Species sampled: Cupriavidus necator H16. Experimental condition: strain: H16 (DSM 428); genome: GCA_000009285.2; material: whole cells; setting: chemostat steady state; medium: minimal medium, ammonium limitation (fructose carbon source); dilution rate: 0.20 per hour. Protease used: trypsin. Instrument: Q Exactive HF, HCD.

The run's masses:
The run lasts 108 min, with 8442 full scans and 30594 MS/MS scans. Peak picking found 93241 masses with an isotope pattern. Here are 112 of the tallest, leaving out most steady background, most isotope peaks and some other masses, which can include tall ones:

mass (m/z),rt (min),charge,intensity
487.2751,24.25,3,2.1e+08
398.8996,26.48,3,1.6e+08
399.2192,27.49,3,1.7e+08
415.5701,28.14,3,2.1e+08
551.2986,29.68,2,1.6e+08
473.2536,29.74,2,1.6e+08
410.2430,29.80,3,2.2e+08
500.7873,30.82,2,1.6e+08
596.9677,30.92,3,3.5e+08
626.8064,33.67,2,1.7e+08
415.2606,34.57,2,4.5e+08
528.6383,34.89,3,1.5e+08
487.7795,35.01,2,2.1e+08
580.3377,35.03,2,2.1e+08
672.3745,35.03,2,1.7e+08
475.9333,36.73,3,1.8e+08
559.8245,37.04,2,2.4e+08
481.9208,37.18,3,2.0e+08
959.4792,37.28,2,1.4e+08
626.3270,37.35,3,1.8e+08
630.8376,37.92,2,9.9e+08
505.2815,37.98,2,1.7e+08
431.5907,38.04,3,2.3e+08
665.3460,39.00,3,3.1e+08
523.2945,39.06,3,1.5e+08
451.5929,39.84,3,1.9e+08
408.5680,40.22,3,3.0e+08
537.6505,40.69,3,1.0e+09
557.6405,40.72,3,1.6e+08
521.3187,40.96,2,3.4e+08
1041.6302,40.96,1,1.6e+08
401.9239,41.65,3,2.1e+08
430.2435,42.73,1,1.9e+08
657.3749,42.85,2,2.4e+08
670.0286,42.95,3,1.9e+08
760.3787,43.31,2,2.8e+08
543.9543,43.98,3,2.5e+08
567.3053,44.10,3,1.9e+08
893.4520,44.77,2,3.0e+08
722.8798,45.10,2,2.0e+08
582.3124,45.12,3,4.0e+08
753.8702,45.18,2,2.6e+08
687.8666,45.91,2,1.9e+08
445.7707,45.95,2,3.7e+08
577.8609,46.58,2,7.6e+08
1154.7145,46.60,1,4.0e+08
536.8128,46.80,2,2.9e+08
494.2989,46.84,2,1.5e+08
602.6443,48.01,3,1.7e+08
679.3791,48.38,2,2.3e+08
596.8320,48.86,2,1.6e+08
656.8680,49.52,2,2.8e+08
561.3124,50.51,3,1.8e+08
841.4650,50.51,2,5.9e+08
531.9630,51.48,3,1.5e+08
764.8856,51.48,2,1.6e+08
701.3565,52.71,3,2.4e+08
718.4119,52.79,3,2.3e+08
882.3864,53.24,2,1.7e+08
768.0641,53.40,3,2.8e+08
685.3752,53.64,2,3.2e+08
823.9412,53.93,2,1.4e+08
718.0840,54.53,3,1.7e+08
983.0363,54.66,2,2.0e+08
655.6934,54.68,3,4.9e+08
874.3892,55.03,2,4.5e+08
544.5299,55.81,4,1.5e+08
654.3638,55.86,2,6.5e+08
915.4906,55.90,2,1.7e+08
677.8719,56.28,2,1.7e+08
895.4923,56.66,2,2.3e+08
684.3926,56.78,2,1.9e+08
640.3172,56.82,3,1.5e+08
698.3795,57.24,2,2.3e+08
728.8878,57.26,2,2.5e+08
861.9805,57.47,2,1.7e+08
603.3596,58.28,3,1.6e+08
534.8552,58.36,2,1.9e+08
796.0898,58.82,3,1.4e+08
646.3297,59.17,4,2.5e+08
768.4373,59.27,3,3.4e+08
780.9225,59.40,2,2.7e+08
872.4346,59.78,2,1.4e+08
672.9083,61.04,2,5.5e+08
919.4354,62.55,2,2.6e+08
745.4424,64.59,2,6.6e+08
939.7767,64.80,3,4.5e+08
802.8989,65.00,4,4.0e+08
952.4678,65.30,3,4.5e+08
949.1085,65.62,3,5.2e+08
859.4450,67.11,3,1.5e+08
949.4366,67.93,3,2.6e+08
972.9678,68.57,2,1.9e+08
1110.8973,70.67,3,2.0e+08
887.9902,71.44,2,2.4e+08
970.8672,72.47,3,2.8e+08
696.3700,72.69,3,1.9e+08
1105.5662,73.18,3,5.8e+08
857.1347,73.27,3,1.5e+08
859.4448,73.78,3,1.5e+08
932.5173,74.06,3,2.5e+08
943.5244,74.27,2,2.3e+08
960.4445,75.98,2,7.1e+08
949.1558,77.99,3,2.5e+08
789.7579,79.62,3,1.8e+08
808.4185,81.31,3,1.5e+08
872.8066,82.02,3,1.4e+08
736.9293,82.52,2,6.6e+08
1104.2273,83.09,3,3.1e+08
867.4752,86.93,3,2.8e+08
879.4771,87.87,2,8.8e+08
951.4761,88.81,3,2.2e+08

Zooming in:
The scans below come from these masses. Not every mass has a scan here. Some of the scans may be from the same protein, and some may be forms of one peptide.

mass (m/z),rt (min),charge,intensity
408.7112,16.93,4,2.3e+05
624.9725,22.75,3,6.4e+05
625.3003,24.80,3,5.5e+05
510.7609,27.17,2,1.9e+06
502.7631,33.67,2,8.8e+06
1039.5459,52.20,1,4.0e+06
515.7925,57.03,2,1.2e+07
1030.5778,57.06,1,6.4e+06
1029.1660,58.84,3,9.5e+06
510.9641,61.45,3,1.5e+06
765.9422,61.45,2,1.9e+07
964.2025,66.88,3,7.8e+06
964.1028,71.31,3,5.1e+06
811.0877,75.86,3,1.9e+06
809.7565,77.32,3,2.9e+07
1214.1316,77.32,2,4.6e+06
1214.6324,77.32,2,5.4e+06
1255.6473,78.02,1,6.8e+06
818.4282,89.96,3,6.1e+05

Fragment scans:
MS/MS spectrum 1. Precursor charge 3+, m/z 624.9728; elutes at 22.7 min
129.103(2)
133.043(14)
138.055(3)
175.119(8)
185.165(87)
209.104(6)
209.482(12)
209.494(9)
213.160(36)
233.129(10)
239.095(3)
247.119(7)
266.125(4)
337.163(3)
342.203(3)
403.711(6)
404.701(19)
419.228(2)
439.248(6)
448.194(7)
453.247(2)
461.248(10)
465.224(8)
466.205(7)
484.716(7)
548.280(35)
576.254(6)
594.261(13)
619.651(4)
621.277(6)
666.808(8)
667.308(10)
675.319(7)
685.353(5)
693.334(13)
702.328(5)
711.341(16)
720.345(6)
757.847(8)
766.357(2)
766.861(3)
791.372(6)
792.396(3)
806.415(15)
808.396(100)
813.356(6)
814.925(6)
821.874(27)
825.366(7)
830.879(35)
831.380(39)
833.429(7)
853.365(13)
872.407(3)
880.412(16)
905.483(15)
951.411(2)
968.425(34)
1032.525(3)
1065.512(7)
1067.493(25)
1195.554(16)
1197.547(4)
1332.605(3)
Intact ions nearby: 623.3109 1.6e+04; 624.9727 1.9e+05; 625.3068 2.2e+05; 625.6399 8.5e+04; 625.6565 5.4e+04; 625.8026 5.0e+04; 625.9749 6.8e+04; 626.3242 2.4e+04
Annotation: {"immonium C(cam)": 133.04, "y1+": 175.12, "a2+": 185.17, "internal AH": 209.10, "b2+": 213.16, "internal HQ": 266.13, "internal QAH": 337.16, "b3+": 342.20, "b7++": 403.71, "y7++": 404.70, "b8++": 453.25, "y4+": 461.25, "internal QAHQ": 465.22, "internal EQAH": 466.21, "y8++": 484.72, "y5+": 548.28, "y11++": 666.81, "y11++ iso1": 667.31, "y6-H2O+": 693.33, "y12++": 702.33, "y6+": 711.34, "y13-NH3++": 757.85, "y13++": 766.36, "y13++ iso1": 766.86, "y7-NH3+": 791.37, "b7+": 806.42, "y7+": 808.40, "y14-H2O++": 821.87, "y14++": 830.88, "y14++ iso1": 831.38, "y15++": 880.41, "b8+": 905.48, "y8+": 968.43, "b9+": 1065.51, "y9+": 1067.49, "y10+": 1195.55, "y11+": 1332.61}
Top candidate: LVEQAHQVC[Carbamidomethyl]PYSNATR
Reliability: almost certain, 99%

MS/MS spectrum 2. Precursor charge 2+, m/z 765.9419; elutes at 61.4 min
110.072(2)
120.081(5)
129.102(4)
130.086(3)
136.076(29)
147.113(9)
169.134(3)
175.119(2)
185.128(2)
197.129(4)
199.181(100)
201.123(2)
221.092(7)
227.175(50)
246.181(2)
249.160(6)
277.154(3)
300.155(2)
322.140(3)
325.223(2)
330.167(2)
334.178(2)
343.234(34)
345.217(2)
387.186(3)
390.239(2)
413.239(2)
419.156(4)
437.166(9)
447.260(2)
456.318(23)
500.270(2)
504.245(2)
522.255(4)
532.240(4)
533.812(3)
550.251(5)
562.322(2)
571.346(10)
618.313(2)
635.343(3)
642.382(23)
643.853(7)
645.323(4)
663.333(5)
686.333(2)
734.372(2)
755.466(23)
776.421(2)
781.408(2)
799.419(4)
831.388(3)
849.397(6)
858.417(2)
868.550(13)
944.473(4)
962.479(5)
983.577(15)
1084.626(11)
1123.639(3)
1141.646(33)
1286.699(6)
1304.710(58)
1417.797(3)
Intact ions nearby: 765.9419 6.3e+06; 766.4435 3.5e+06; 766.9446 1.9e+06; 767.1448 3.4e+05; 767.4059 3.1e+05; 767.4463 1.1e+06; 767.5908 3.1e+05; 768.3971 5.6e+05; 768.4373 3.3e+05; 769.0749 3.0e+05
Annotation: {"y1-H2O+": 129.10, "y1-NH3+": 130.09, "immonium Y": 136.08, "y1+": 147.11, "internal PV-CO": 169.13, "internal LA": 185.13, "internal PV": 197.13, "a2+": 199.18, "internal YG": 221.09, "b2+": 227.18, "y2+": 246.18, "internal IY-CO": 249.16, "internal IY": 277.15, "internal LAD": 300.16, "internal YGT": 322.14, "y3-H2O+": 325.22, "internal TDL": 330.17, "internal IYG": 334.18, "y3+": 343.23, "internal GTDL": 387.19, "b3+": 390.24, "internal DLLA": 413.24, "internal YGTD": 437.17, "b4+": 447.26, "y4+": 456.32, "y10-H2O++": 533.81, "y11-H2O++": 562.32, "y5+": 571.35, "a6+": 635.34, "y6+": 642.38, "y12-H2O++": 643.85, "b6-H2O+": 645.32, "b6+": 663.33, "y7+": 755.47, "b7+": 776.42, "y8+": 868.55, "y9+": 983.58, "y10+": 1084.63, "y11-H2O+": 1123.64, "y11+": 1141.65, "y12-H2O+": 1286.70, "y12+": 1304.71, "y13+": 1417.80}
Top candidate: IIYGTDLLADLPVK
Reliability: almost certain, 99%

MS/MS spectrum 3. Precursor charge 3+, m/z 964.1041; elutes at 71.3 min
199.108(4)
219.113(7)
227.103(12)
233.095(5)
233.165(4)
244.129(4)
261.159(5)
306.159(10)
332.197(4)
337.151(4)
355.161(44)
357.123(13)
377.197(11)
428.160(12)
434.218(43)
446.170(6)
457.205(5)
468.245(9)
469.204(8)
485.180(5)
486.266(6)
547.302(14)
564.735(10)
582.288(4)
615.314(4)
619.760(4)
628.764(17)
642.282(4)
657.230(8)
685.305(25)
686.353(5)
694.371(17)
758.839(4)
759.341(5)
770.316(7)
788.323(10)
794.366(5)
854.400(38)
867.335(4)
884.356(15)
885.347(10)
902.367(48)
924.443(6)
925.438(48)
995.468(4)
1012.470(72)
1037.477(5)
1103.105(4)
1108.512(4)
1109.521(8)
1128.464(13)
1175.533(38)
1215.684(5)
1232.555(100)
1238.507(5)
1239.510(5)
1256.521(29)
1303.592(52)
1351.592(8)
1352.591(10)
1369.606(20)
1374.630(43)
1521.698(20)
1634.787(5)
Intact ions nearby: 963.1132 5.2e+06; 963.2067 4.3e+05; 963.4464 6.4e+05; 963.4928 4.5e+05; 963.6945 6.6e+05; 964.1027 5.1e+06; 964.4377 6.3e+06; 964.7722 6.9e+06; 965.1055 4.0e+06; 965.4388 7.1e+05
Annotation: {"internal PE-CO": 199.11, "internal FA": 219.11, "internal PE": 227.10, "a2+": 233.10, "internal LF-CO": 233.17, "internal LF": 261.16, "y2+": 306.16, "internal LFA": 332.20, "internal PEQ-H2O": 337.15, "internal PEQ": 355.16, "b4-H2O+": 357.12, "y3+": 377.20, "b5-H2O+": 428.16, "y4+": 434.22, "b5+": 446.17, "internal PEQL": 468.25, "internal NPEQ": 469.20, "b6-H2O+": 485.18, "y5+": 547.30, "internal PEQLF": 615.31, "b8-H2O+": 657.23, "internal PEQLFA": 686.35, "y6+": 694.37, "b9-H2O+": 770.32, "b9+": 788.32, "y7+": 854.40, "b10-H2O+": 884.36, "b10-NH3+": 885.35, "b10+": 902.37, "y8+": 925.44, "y9+": 1012.47, "b12+": 1128.46, "y10+": 1175.53, "y11+": 1232.56, "b13-H2O+": 1238.51, "b13-H2O+ iso1": 1239.51, "b13+": 1256.52, "y12+": 1303.59, "b14-H2O+": 1351.59, "b14-NH3+": 1352.59, "b14+": 1369.61, "y13+": 1374.63, "y14+": 1521.70, "y15+": 1634.79}
Top candidate: EMGGAGN[Deamidated]GLNPEQLFAAGYSAC[Carbamidomethyl]FLGAMR
Reliability: highly likely, 95%

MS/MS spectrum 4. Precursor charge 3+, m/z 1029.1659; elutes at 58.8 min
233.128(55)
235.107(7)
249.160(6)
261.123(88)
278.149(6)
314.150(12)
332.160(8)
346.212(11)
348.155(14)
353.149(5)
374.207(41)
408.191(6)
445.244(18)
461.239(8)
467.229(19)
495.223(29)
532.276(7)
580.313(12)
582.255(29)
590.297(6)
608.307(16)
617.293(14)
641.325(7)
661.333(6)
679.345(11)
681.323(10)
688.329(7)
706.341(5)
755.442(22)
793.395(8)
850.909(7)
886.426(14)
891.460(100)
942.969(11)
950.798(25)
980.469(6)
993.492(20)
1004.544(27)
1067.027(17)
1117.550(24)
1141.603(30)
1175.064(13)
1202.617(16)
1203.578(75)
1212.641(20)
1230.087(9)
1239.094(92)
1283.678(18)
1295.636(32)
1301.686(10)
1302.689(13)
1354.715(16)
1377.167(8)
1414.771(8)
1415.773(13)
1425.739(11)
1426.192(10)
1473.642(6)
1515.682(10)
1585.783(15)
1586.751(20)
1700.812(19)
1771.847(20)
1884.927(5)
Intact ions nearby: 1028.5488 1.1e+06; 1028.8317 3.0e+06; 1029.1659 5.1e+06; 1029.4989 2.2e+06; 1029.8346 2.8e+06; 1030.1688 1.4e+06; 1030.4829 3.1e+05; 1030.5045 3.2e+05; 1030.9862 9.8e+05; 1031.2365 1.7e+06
Annotation: {"internal PY-CO": 233.13, "b2+": 235.11, "internal PY": 261.12, "b3-H2O+": 314.15, "b3+": 332.16, "internal SPY": 348.16, "internal PYI": 374.21, "y3+": 408.19, "internal PYIA": 445.24, "internal SPYI": 461.24, "a4+": 467.23, "b4+": 495.22, "a5+": 580.31, "y5+": 582.26, "b5-H2O+": 590.30, "b5+": 608.31, "internal PYIAGD": 617.29, "b6-H2O+": 661.33, "b6+": 679.35, "y6+": 681.32, "y15++": 793.40, "y16++": 850.91, "y17++": 886.43, "y8+": 891.46, "y18++": 942.97, "y27+++": 950.80, "y19++": 993.49, "y9+": 1004.54, "y20++": 1067.03, "y21++": 1117.55, "y10+": 1141.60, "y22++": 1175.06, "y23++": 1203.58, "y11+": 1212.64, "y24-H2O++": 1230.09, "y24++": 1239.09, "y12+": 1283.68, "b25++": 1295.64, "y13+": 1354.72, "y26++": 1377.17, "y14+": 1425.74, "y15+": 1585.78, "y16+": 1700.81, "y17+": 1771.85, "y18+": 1884.93}
Top candidate: FSPYIAGDTFTLADC[Carbamidomethyl]AAAAHLPLVSSC[Carbamidomethyl]TK with an M+1 precursor
Reliability: almost certain, 99%

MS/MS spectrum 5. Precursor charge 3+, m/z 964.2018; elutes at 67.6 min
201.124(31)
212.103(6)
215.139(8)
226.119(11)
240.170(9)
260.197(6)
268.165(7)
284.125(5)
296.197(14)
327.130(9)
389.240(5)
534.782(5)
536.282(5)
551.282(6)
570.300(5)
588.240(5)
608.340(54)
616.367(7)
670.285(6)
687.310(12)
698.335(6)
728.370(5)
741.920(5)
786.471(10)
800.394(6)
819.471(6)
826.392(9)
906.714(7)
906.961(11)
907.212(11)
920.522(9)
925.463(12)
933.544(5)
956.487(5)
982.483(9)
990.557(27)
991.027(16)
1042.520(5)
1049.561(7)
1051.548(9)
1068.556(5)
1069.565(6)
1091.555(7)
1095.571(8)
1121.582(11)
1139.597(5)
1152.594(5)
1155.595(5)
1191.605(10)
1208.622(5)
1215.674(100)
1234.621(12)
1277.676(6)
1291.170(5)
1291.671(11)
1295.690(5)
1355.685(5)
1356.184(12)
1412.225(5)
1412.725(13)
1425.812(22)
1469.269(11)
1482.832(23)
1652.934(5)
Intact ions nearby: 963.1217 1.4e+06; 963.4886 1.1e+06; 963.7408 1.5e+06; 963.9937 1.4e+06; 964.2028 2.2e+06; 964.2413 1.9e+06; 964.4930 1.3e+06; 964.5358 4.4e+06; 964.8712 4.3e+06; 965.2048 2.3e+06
Annotation: {"internal TV": 201.12, "b2+": 215.14, "internal PQ": 226.12, "y2+": 260.20, "internal VPA": 268.17, "internal PAD": 284.13, "b3-H2O+": 296.20, "y3+": 389.24, "y11++": 608.34, "y5+": 616.37, "y14++": 741.92, "y7+": 786.47, "y8+": 933.54, "y9+": 990.56, "b11+": 1068.56, "b11+ iso1": 1069.57, "b12-H2O+": 1121.58, "b12+": 1139.60, "y11+": 1215.67, "b14-H2O+": 1277.68, "b14+": 1295.69, "y13+": 1425.81, "y14+": 1482.83, "y16+": 1652.93}
Top candidate: ITVPADATIEGAVGIGPIPQGFGIQVELK
Reliability: almost certain, 99%
Likely also present: DIPNDFNVIIEISAQSDPVKYEADKETGLLFVDR (4+), giving y4+ 536.28, y7+ 819.47, y8+ 920.52, y9+ 1049.56

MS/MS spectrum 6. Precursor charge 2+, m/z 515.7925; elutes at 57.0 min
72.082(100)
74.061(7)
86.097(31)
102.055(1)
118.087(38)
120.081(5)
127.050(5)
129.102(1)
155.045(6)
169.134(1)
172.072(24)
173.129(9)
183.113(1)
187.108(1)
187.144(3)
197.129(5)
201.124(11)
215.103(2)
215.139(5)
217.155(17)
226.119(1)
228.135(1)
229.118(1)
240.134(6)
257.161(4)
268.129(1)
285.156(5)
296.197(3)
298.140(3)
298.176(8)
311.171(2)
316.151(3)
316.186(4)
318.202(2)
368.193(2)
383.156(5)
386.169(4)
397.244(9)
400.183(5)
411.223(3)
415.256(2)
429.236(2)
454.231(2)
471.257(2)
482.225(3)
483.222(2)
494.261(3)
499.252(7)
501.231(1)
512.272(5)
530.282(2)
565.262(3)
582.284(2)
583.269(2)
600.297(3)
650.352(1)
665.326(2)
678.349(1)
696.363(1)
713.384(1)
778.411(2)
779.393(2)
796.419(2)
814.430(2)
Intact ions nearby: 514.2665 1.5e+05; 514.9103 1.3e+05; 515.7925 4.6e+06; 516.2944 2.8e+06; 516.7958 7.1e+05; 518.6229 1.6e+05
Annotation: {"immonium V": 72.08, "immonium T": 74.06, "immonium L/I": 86.10, "y1+": 118.09, "b2-NH3+": 155.05, "b2+": 172.07, "internal VT-CO": 173.13, "internal VT-H2O": 183.11, "internal DV-CO": 187.11, "internal TL-CO": 187.14, "internal TL-H2O": 197.13, "internal VT": 201.12, "internal DV": 215.10, "internal TL": 215.14, "y2+": 217.16, "internal NI": 228.14, "internal ID": 229.12, "a3+": 257.16, "b3-NH3+": 268.13, "b3+": 285.16, "internal DVT-H2O": 298.14, "internal TLT-H2O": 298.18, "internal DVT": 316.15, "internal TLT": 316.19, "y3+": 318.20, "b4-NH3+": 383.16, "b4+": 400.18, "internal VTLT": 415.26, "internal IDVT": 429.24, "a5+": 471.26, "b5-NH3+": 482.23, "b5+": 499.25, "b6-H2O+": 582.28, "b6-NH3+": 583.27, "b6+": 600.30, "b7-NH3+": 696.36, "b7+": 713.38, "b8-H2O+": 796.42, "b8+": 814.43}
Top candidate: GNIDVTLTVV
Reliability: almost certain, 99%

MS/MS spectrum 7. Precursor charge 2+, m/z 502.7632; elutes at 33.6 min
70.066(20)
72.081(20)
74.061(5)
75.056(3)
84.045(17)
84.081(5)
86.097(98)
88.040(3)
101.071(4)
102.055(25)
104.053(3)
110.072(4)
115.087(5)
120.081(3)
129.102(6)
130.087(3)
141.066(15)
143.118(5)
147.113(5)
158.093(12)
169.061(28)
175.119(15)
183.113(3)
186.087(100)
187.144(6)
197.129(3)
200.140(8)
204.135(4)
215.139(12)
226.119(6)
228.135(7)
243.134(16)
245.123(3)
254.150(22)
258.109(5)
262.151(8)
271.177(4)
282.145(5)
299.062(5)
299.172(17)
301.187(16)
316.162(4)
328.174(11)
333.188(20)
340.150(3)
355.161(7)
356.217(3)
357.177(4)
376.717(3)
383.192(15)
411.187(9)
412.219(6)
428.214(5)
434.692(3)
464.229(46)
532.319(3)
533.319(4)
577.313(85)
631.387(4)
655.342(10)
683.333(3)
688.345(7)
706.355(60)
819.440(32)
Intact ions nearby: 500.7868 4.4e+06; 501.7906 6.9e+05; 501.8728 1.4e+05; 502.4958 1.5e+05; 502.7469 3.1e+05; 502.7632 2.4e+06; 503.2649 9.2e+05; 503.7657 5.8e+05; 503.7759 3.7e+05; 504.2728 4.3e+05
Annotation: {"immonium E-H2O": 84.05, "immonium L/I": 86.10, "immonium E": 102.06, "immonium M": 104.05, "a2+": 158.09, "b2-NH3+": 169.06, "y1+": 175.12, "b2+": 186.09, "internal NL-CO": 200.14, "internal LE-CO": 215.14, "internal NL": 228.14, "internal LE": 243.13, "y2-NH3+": 245.12, "y2+": 262.15, "a3+": 271.18, "b3-NH3+": 282.15, "b3+": 299.17, "y3-NH3+": 316.16, "y3+": 333.19, "internal LEL": 356.22, "internal NLE": 357.18, "b4-NH3+": 411.19, "b4+": 428.21, "y4+": 464.23, "y5+": 577.31, "y6-H2O+": 688.35, "y6+": 706.36, "y7+": 819.44}
Top candidate: ANLELMASR
Reliability: almost certain, 99%

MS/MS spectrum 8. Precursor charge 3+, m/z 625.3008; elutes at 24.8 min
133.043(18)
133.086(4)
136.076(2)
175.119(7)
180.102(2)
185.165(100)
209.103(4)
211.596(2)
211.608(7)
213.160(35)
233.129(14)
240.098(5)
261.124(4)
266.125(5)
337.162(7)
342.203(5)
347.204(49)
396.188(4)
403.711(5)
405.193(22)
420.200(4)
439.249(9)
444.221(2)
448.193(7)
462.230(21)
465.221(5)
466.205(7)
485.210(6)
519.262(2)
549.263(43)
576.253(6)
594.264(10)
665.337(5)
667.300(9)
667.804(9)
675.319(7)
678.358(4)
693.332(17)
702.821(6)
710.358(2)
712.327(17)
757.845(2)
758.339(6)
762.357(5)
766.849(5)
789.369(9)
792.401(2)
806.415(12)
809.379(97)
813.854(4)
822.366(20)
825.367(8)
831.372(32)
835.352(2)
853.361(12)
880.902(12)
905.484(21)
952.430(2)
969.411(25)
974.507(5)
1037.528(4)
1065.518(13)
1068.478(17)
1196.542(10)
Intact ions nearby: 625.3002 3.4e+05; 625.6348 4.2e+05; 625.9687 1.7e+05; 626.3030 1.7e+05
Against scan 1, this peptide measures about 0.98 Da heavier. Recurring here: scan 1's b2+, b3+, b7+, b7++, b8+, b9+ and y1+. Moved by the same mass, divided by the ion's charge: scan 1's y4+ to 462.23, y5+ to 549.26, y6+ to 712.33, y7+ to 809.38, y7++ to 405.19.
Annotation: {"immonium C(cam)": 133.04, "immonium Y": 136.08, "y1+": 175.12, "a2+": 185.17, "internal AH": 209.10, "b2+": 213.16, "internal PY-CO": 233.13, "internal PY": 261.12, "internal HQ": 266.13, "internal QAH": 337.16, "b3+": 342.20, "y3+": 347.20, "y7-H2O++": 396.19, "b7++": 403.71, "y7++": 405.19, "y4-H2O+": 444.22, "y4+": 462.23, "internal QAHQ": 465.22, "internal EQAH": 466.21, "y8++": 485.21, "y5+": 549.26, "y11++": 667.30, "y11++ iso1": 667.80, "b6+": 678.36, "y12++": 702.82, "y6+": 712.33, "y13-H2O++": 757.85, "y13-NH3++": 758.34, "y13++": 766.85, "b7+": 806.42, "y7+": 809.38, "y14-H2O++": 822.37, "y14++": 831.37, "y15++": 880.90, "b8+": 905.48, "y8+": 969.41, "b9+": 1065.52, "y9+": 1068.48, "y10+": 1196.54}
Top candidate: LVEQAHQVC[Carbamidomethyl]PYSN[Deamidated]ATR
Reliability: almost certain, 99%

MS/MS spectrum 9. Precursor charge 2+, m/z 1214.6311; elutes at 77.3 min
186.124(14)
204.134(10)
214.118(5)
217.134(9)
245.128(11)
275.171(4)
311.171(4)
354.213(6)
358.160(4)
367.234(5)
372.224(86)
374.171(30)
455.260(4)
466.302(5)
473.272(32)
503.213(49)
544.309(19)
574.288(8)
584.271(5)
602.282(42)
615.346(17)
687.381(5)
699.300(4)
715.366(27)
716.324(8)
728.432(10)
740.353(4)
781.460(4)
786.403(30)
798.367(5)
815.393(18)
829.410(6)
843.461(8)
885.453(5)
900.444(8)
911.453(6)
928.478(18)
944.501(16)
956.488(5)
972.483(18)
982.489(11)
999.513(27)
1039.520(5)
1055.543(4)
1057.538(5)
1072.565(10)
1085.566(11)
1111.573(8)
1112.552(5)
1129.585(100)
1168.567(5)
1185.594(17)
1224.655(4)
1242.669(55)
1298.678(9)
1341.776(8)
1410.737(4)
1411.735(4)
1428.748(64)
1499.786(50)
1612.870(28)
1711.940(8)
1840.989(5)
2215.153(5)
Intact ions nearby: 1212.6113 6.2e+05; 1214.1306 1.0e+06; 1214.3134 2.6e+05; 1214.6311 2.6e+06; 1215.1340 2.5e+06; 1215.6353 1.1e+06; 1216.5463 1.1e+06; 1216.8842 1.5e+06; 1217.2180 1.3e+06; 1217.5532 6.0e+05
Annotation: {"a2+": 186.12, "y2+": 204.13, "b2+": 214.12, "internal PF-CO": 217.13, "internal PF": 245.13, "y3+": 275.17, "b3+": 311.17, "y4-H2O+": 354.21, "internal EEV": 358.16, "y4+": 372.22, "internal PFE": 374.17, "y5-H2O+": 455.26, "y5+": 473.27, "internal PFEE": 503.21, "y6+": 544.31, "internal PFEEV": 602.28, "y7+": 615.35, "b6-NH3+": 699.30, "internal PFEEVL": 715.37, "b6+": 716.32, "y8+": 728.43, "b7-NH3+": 798.37, "b7+": 815.39, "y9+": 843.46, "b8-NH3+": 911.45, "b8+": 928.48, "y10+": 944.50, "b9-NH3+": 982.49, "b9+": 999.51, "y11-NH3+": 1055.54, "y11+": 1072.57, "y12-H2O+": 1111.57, "y12-NH3+": 1112.55, "y12+": 1129.59, "b10-NH3+": 1168.57, "b10+": 1185.59, "y13-H2O+": 1224.66, "y13+": 1242.67, "b11+": 1298.68, "y14-H2O+": 1410.74, "y14-H2O+ iso1": 1411.74, "y14+": 1428.75, "y15+": 1499.79, "y16+": 1612.87, "y17+": 1711.94, "y18+": 1840.99}
Top candidate: NVPFEEVLAWIGQTDLAATPAGK with an M+1 precursor
Reliability: almost certain, 99%

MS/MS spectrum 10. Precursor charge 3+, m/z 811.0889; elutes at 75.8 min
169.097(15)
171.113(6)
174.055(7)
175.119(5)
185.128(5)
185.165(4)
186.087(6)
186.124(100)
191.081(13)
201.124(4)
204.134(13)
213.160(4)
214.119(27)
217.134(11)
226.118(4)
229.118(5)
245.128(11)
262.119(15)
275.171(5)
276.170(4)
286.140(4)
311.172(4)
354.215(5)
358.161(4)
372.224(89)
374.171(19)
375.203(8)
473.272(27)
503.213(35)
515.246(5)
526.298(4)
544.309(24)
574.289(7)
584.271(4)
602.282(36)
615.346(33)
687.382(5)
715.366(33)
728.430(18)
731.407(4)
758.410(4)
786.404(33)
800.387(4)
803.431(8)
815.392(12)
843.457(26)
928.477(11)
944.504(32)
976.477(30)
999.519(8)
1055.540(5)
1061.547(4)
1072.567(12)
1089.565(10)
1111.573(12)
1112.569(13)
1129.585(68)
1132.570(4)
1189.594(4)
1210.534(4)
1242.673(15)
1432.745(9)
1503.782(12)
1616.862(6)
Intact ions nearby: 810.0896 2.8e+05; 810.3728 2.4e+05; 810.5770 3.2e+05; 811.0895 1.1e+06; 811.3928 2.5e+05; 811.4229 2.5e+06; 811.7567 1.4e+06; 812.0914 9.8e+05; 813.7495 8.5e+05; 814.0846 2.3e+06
Annotation: {"internal PA": 169.10, "internal IG": 171.11, "internal LA": 185.13, "internal VL-CO": 185.17, "internal GQ": 186.09, "a2+": 186.12, "internal EV-CO": 201.12, "y2+": 204.13, "internal VL": 213.16, "b2+": 214.12, "internal PF-CO": 217.13, "internal PAG": 226.12, "internal EV": 229.12, "internal PF": 245.13, "internal AW[Trp->Kynurenin]": 262.12, "y3+": 275.17, "b3+": 311.17, "y4-H2O+": 354.22, "internal EEV": 358.16, "y4+": 372.22, "internal PFE": 374.17, "internal LAW[Trp->Kynurenin]": 375.20, "y5+": 473.27, "internal PFEE": 503.21, "y6-H2O+": 526.30, "y6+": 544.31, "internal PFEEV": 602.28, "y7+": 615.35, "internal PFEEVL": 715.37, "y8+": 728.43, "b7+": 815.39, "y9+": 843.46, "b8+": 928.48, "y10+": 944.50, "b9+": 999.52, "y11-NH3+": 1055.54, "y11+": 1072.57, "y12-H2O+": 1111.57, "y12-NH3+": 1112.57, "y12+": 1129.59, "b10+": 1189.59, "y13+": 1242.67, "y14+": 1432.75, "y15+": 1503.78, "y16+": 1616.86}
Top candidate: NVPFEEVLAW[Trp->Kynurenin]IGQTDLAATPAGK
Reliability: highly likely, 90%

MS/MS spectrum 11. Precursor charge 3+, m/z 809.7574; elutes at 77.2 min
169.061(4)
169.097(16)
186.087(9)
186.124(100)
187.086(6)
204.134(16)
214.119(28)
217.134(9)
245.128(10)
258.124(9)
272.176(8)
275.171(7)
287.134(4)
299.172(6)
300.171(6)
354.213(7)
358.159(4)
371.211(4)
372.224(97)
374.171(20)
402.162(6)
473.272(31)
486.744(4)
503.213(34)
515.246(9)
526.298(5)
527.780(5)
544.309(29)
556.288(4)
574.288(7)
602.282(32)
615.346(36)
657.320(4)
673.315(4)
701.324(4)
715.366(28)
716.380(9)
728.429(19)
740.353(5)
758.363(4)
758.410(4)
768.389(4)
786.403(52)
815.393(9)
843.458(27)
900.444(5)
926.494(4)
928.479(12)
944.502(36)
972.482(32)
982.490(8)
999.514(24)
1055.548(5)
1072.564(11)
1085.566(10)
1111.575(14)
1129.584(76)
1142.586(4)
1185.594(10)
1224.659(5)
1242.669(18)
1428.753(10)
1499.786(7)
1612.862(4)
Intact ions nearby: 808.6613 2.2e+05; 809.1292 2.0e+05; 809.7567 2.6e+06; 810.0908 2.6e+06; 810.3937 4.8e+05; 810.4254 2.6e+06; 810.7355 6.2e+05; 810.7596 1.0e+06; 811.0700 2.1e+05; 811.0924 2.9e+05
Compared with scan 10, this peptide measures about 3.99 Da lighter. Recurring here: that scan's y6+, y7+, y8+, y9+, y10+, y11+, y12+ and y13+. Shifted by that mass: scan 10's b10+ to 1185.59, y14+ to 1428.75, y15+ to 1499.79, y16+ to 1612.86.
Annotation: {"internal PA": 169.10, "internal GQ": 186.09, "a2+": 186.12, "y2+": 204.13, "b2+": 214.12, "internal PF-CO": 217.13, "internal PF": 245.13, "internal AW": 258.12, "internal WI-CO": 272.18, "y3+": 275.17, "internal GQT": 287.13, "y7-H2O++": 299.17, "internal WI": 300.17, "y4-H2O+": 354.21, "internal EEV": 358.16, "internal LAW": 371.21, "y4+": 372.22, "internal PFE": 374.17, "internal GQTD": 402.16, "y5+": 473.27, "internal PFEE": 503.21, "y6-H2O+": 526.30, "y11-H2O++": 527.78, "y6+": 544.31, "y12-H2O++": 556.29, "internal PFEEV": 602.28, "y7+": 615.35, "internal PFEEVL": 715.37, "y8+": 728.43, "b7+": 815.39, "y9+": 843.46, "y10-H2O+": 926.49, "b8+": 928.48, "y10+": 944.50, "b9-NH3+": 982.49, "b9+": 999.51, "y11+": 1072.56, "y12-H2O+": 1111.58, "y12+": 1129.58, "b10+": 1185.59, "y13-H2O+": 1224.66, "y13+": 1242.67, "y14+": 1428.75, "y15+": 1499.79, "y16+": 1612.86}
Top candidate: NVPFEEVLAWIGQTDLAATPAGK
Reliability: almost certain, 99%

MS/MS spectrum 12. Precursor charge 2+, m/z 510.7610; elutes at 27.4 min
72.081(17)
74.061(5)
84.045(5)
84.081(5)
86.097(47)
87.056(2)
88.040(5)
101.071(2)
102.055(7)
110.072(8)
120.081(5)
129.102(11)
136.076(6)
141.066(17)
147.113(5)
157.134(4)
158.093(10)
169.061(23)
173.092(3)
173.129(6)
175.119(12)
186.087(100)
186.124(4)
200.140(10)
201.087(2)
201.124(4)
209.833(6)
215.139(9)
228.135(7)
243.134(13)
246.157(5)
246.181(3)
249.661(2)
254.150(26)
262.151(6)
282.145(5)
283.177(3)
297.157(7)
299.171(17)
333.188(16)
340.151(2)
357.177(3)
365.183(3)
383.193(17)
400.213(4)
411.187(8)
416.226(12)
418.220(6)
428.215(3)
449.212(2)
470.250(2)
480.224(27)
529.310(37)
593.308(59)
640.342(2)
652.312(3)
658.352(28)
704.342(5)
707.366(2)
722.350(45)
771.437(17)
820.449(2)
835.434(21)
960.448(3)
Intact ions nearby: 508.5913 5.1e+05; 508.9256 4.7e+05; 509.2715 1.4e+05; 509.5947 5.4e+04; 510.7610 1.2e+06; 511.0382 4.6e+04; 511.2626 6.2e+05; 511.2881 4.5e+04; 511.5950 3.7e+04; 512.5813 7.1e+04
Against scan 7, the neutral mass is about 16.00 Da heavier. Recurring here: scan 7's b2+, b3+, b4+, y1+, y2+ and y3+. Moved by the same mass: that scan's y4+ to 480.22, y5+ to 593.31, y6+ to 722.35, y7+ to 835.43.
Annotation: {"immonium E-H2O": 84.05, "immonium L/I": 86.10, "immonium N": 87.06, "immonium E": 102.06, "a2+": 158.09, "b2-NH3+": 169.06, "y1+": 175.12, "b2+": 186.09, "internal NL-CO": 200.14, "internal LE-CO": 215.14, "internal NL": 228.14, "internal LE": 243.13, "y2+": 262.15, "b3-NH3+": 282.15, "y5++": 297.16, "b3+": 299.17, "y3+": 333.19, "internal NLE": 357.18, "b4-NH3+": 411.19, "y4-CH4SO+": 416.23, "y7++": 418.22, "b4+": 428.22, "y4+": 480.22, "y5-CH4SO+": 529.31, "y5+": 593.31, "y6-CH4SO+": 658.35, "y6-H2O+": 704.34, "y6+": 722.35, "y7-CH4SO+": 771.44, "y7+": 835.43}
Top candidate: ANLELM[Oxidation]ASR
Reliability: almost certain, 99%

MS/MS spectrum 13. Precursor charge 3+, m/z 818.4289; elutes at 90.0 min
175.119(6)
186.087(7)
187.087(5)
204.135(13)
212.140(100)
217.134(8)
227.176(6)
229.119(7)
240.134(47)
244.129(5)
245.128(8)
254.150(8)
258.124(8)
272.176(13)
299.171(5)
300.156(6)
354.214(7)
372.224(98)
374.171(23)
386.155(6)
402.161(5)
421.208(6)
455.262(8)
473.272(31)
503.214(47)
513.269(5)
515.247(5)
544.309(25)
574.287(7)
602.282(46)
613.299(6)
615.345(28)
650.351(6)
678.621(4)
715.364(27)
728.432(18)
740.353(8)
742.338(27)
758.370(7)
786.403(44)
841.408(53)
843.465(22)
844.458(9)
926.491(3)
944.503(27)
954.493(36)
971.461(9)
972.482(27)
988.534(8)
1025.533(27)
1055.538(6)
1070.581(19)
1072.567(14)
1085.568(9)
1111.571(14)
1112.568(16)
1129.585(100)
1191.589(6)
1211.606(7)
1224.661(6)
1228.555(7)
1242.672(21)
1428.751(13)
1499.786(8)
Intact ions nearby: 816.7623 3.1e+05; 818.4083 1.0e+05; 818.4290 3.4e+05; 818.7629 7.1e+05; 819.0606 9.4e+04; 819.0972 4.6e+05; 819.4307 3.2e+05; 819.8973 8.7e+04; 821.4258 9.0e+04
Compared with scan 11, the neutral mass is about 26.01 Da heavier. The peaks in common include scan 11's y8+, y9+, y10+, y11+, y12+, y13+, y14+ and y15+. Moved by the same mass: scan 11's b2+ to 240.13, b7+ to 841.41, b8+ to 954.49, b9+ to 1025.53, b10+ to 1211.61.
Annotation: {"internal GQ": 186.09, "y2+": 204.14, "a2+": 212.14, "internal PF-CO": 217.13, "internal EV": 229.12, "b2+": 240.13, "internal AAT": 244.13, "internal PF": 245.13, "internal AW": 258.12, "y7-H2O++": 299.17, "internal DLA": 300.16, "y4-H2O+": 354.21, "y4+": 372.22, "internal PFE": 374.17, "internal GQTD": 402.16, "y5-H2O+": 455.26, "y5+": 473.27, "internal PFEE": 503.21, "y6+": 544.31, "internal PFEEV": 602.28, "b5+": 613.30, "y7+": 615.35, "internal PFEEVL": 715.36, "y8+": 728.43, "b6+": 742.34, "b7+": 841.41, "y9+": 843.47, "y10-H2O+": 926.49, "y10+": 944.50, "b8+": 954.49, "b9+": 1025.53, "y11-NH3+": 1055.54, "y11+": 1072.57, "y12-H2O+": 1111.57, "y12-NH3+": 1112.57, "y12+": 1129.59, "b10+": 1211.61, "y13-H2O+": 1224.66, "y13+": 1242.67, "y14+": 1428.75, "y15+": 1499.79}
Top candidate: [Delta:H(2)C(2)]-NVPFEEVLAWIGQTDLAATPAGK
Reliability: more likely than not, 80%

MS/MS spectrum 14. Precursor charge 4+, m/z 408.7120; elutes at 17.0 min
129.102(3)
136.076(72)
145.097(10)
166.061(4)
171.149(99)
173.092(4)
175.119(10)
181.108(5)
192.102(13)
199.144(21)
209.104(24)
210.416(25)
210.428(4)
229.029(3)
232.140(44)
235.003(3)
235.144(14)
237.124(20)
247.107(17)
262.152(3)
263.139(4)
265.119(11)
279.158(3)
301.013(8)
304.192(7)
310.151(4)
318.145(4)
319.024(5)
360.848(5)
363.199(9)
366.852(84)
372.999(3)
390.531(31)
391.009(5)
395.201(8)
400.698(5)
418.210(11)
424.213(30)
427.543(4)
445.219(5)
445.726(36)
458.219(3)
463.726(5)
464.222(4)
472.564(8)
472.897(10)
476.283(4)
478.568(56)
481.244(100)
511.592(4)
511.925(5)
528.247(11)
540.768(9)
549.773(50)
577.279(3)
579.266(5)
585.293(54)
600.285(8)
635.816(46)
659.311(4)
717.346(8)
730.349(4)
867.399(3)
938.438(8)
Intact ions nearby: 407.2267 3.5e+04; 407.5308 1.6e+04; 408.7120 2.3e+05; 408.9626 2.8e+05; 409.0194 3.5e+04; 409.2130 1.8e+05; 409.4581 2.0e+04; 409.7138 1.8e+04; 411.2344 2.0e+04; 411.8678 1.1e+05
Annotation: {"immonium Y": 136.08, "internal TA-CO": 145.10, "a2+": 171.15, "internal TA": 173.09, "y1+": 175.12, "internal AH-CO": 181.11, "b2+": 199.14, "internal AH": 209.10, "y2+": 232.14, "internal VY-CO": 235.14, "internal YT-CO": 237.12, "internal YT-H2O": 247.11, "internal VY": 263.14, "internal YT": 265.12, "internal TAH": 310.15, "y11+++": 366.85, "y12+++": 390.53, "y8++": 395.20, "y13+++": 424.21, "y9++": 445.73, "y14+++": 478.57, "y10++": 481.24, "y15+++": 511.59, "y15+++ iso1": 511.93, "y11-H2O++": 540.77, "y11++": 549.77, "y12++": 585.29, "y6-NH3+": 600.29, "y13++": 635.82, "y14++": 717.35}
Top candidate: VVYTAHATATGGRDGR
Reliability: almost certain, 99%

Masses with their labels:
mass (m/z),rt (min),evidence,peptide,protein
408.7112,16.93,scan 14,VVYTAHATATGGRDGR,ohr
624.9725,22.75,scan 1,LVEQAHQVC[Carbamidomethyl]PYSNATR,ohr
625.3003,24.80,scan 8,LVEQAHQVC[Carbamidomethyl]PYSN[Deamidated]ATR,ohr
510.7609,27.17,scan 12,ANLELM[Oxidation]ASR,Glutathione S-transferase (Q0KCM7)
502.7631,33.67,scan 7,ANLELMASR,Glutathione S-transferase (Q0KCM7)
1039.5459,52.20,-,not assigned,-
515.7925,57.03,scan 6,GNIDVTLTVV,ohr
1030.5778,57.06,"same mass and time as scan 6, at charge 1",GNIDVTLTVV,ohr
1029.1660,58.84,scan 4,FSPYIAGDTFTLADC[Carbamidomethyl]AAAAHLPLVSSC[Carbamidomethyl]TK with an M+1 precursor,Glutathione S-transferase (Q0KCM7)
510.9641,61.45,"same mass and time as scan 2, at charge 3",IIYGTDLLADLPVK,Glutathione S-transferase (Q0KCM7)
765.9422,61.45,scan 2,IIYGTDLLADLPVK,Glutathione S-transferase (Q0KCM7)
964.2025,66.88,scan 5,ITVPADATIEGAVGIGPIPQGFGIQVELK,ohr
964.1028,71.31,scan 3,EMGGAGN[Deamidated]GLNPEQLFAAGYSAC[Carbamidomethyl]FLGAMR,ohr
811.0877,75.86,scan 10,NVPFEEVLAW[Trp->Kynurenin]IGQTDLAATPAGK,Glutathione S-transferase (Q0KCM7)
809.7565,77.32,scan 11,NVPFEEVLAWIGQTDLAATPAGK,Glutathione S-transferase (Q0KCM7)
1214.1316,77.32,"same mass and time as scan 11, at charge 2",NVPFEEVLAWIGQTDLAATPAGK,Glutathione S-transferase (Q0KCM7)
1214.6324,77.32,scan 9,NVPFEEVLAWIGQTDLAATPAGK with an M+1 precursor,Glutathione S-transferase (Q0KCM7)
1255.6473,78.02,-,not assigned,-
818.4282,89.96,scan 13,[Delta:H(2)C(2)]-NVPFEEVLAWIGQTDLAATPAGK (uncertain),"Glutathione S-transferase (Q0KCM7), if the peptide is right"

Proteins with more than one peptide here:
- Scans 1, 3, 5, 6, 8 and 14: 5 peptides of Organic hydroperoxide resistance protein (ohr, Q0K4W6). These scans cover residues 6-21, 38-65, 73-101 and 115-140 of its 140 residues.
- Scans 2, 4, 7, 9, 10, 11 and 12: 4 peptides of Glutathione S-transferase (H16_A1103, Q0KCM7). These scans cover residues 24-46, 140-182 and 203-211 of its 213 residues. Scan 13 may belong here too.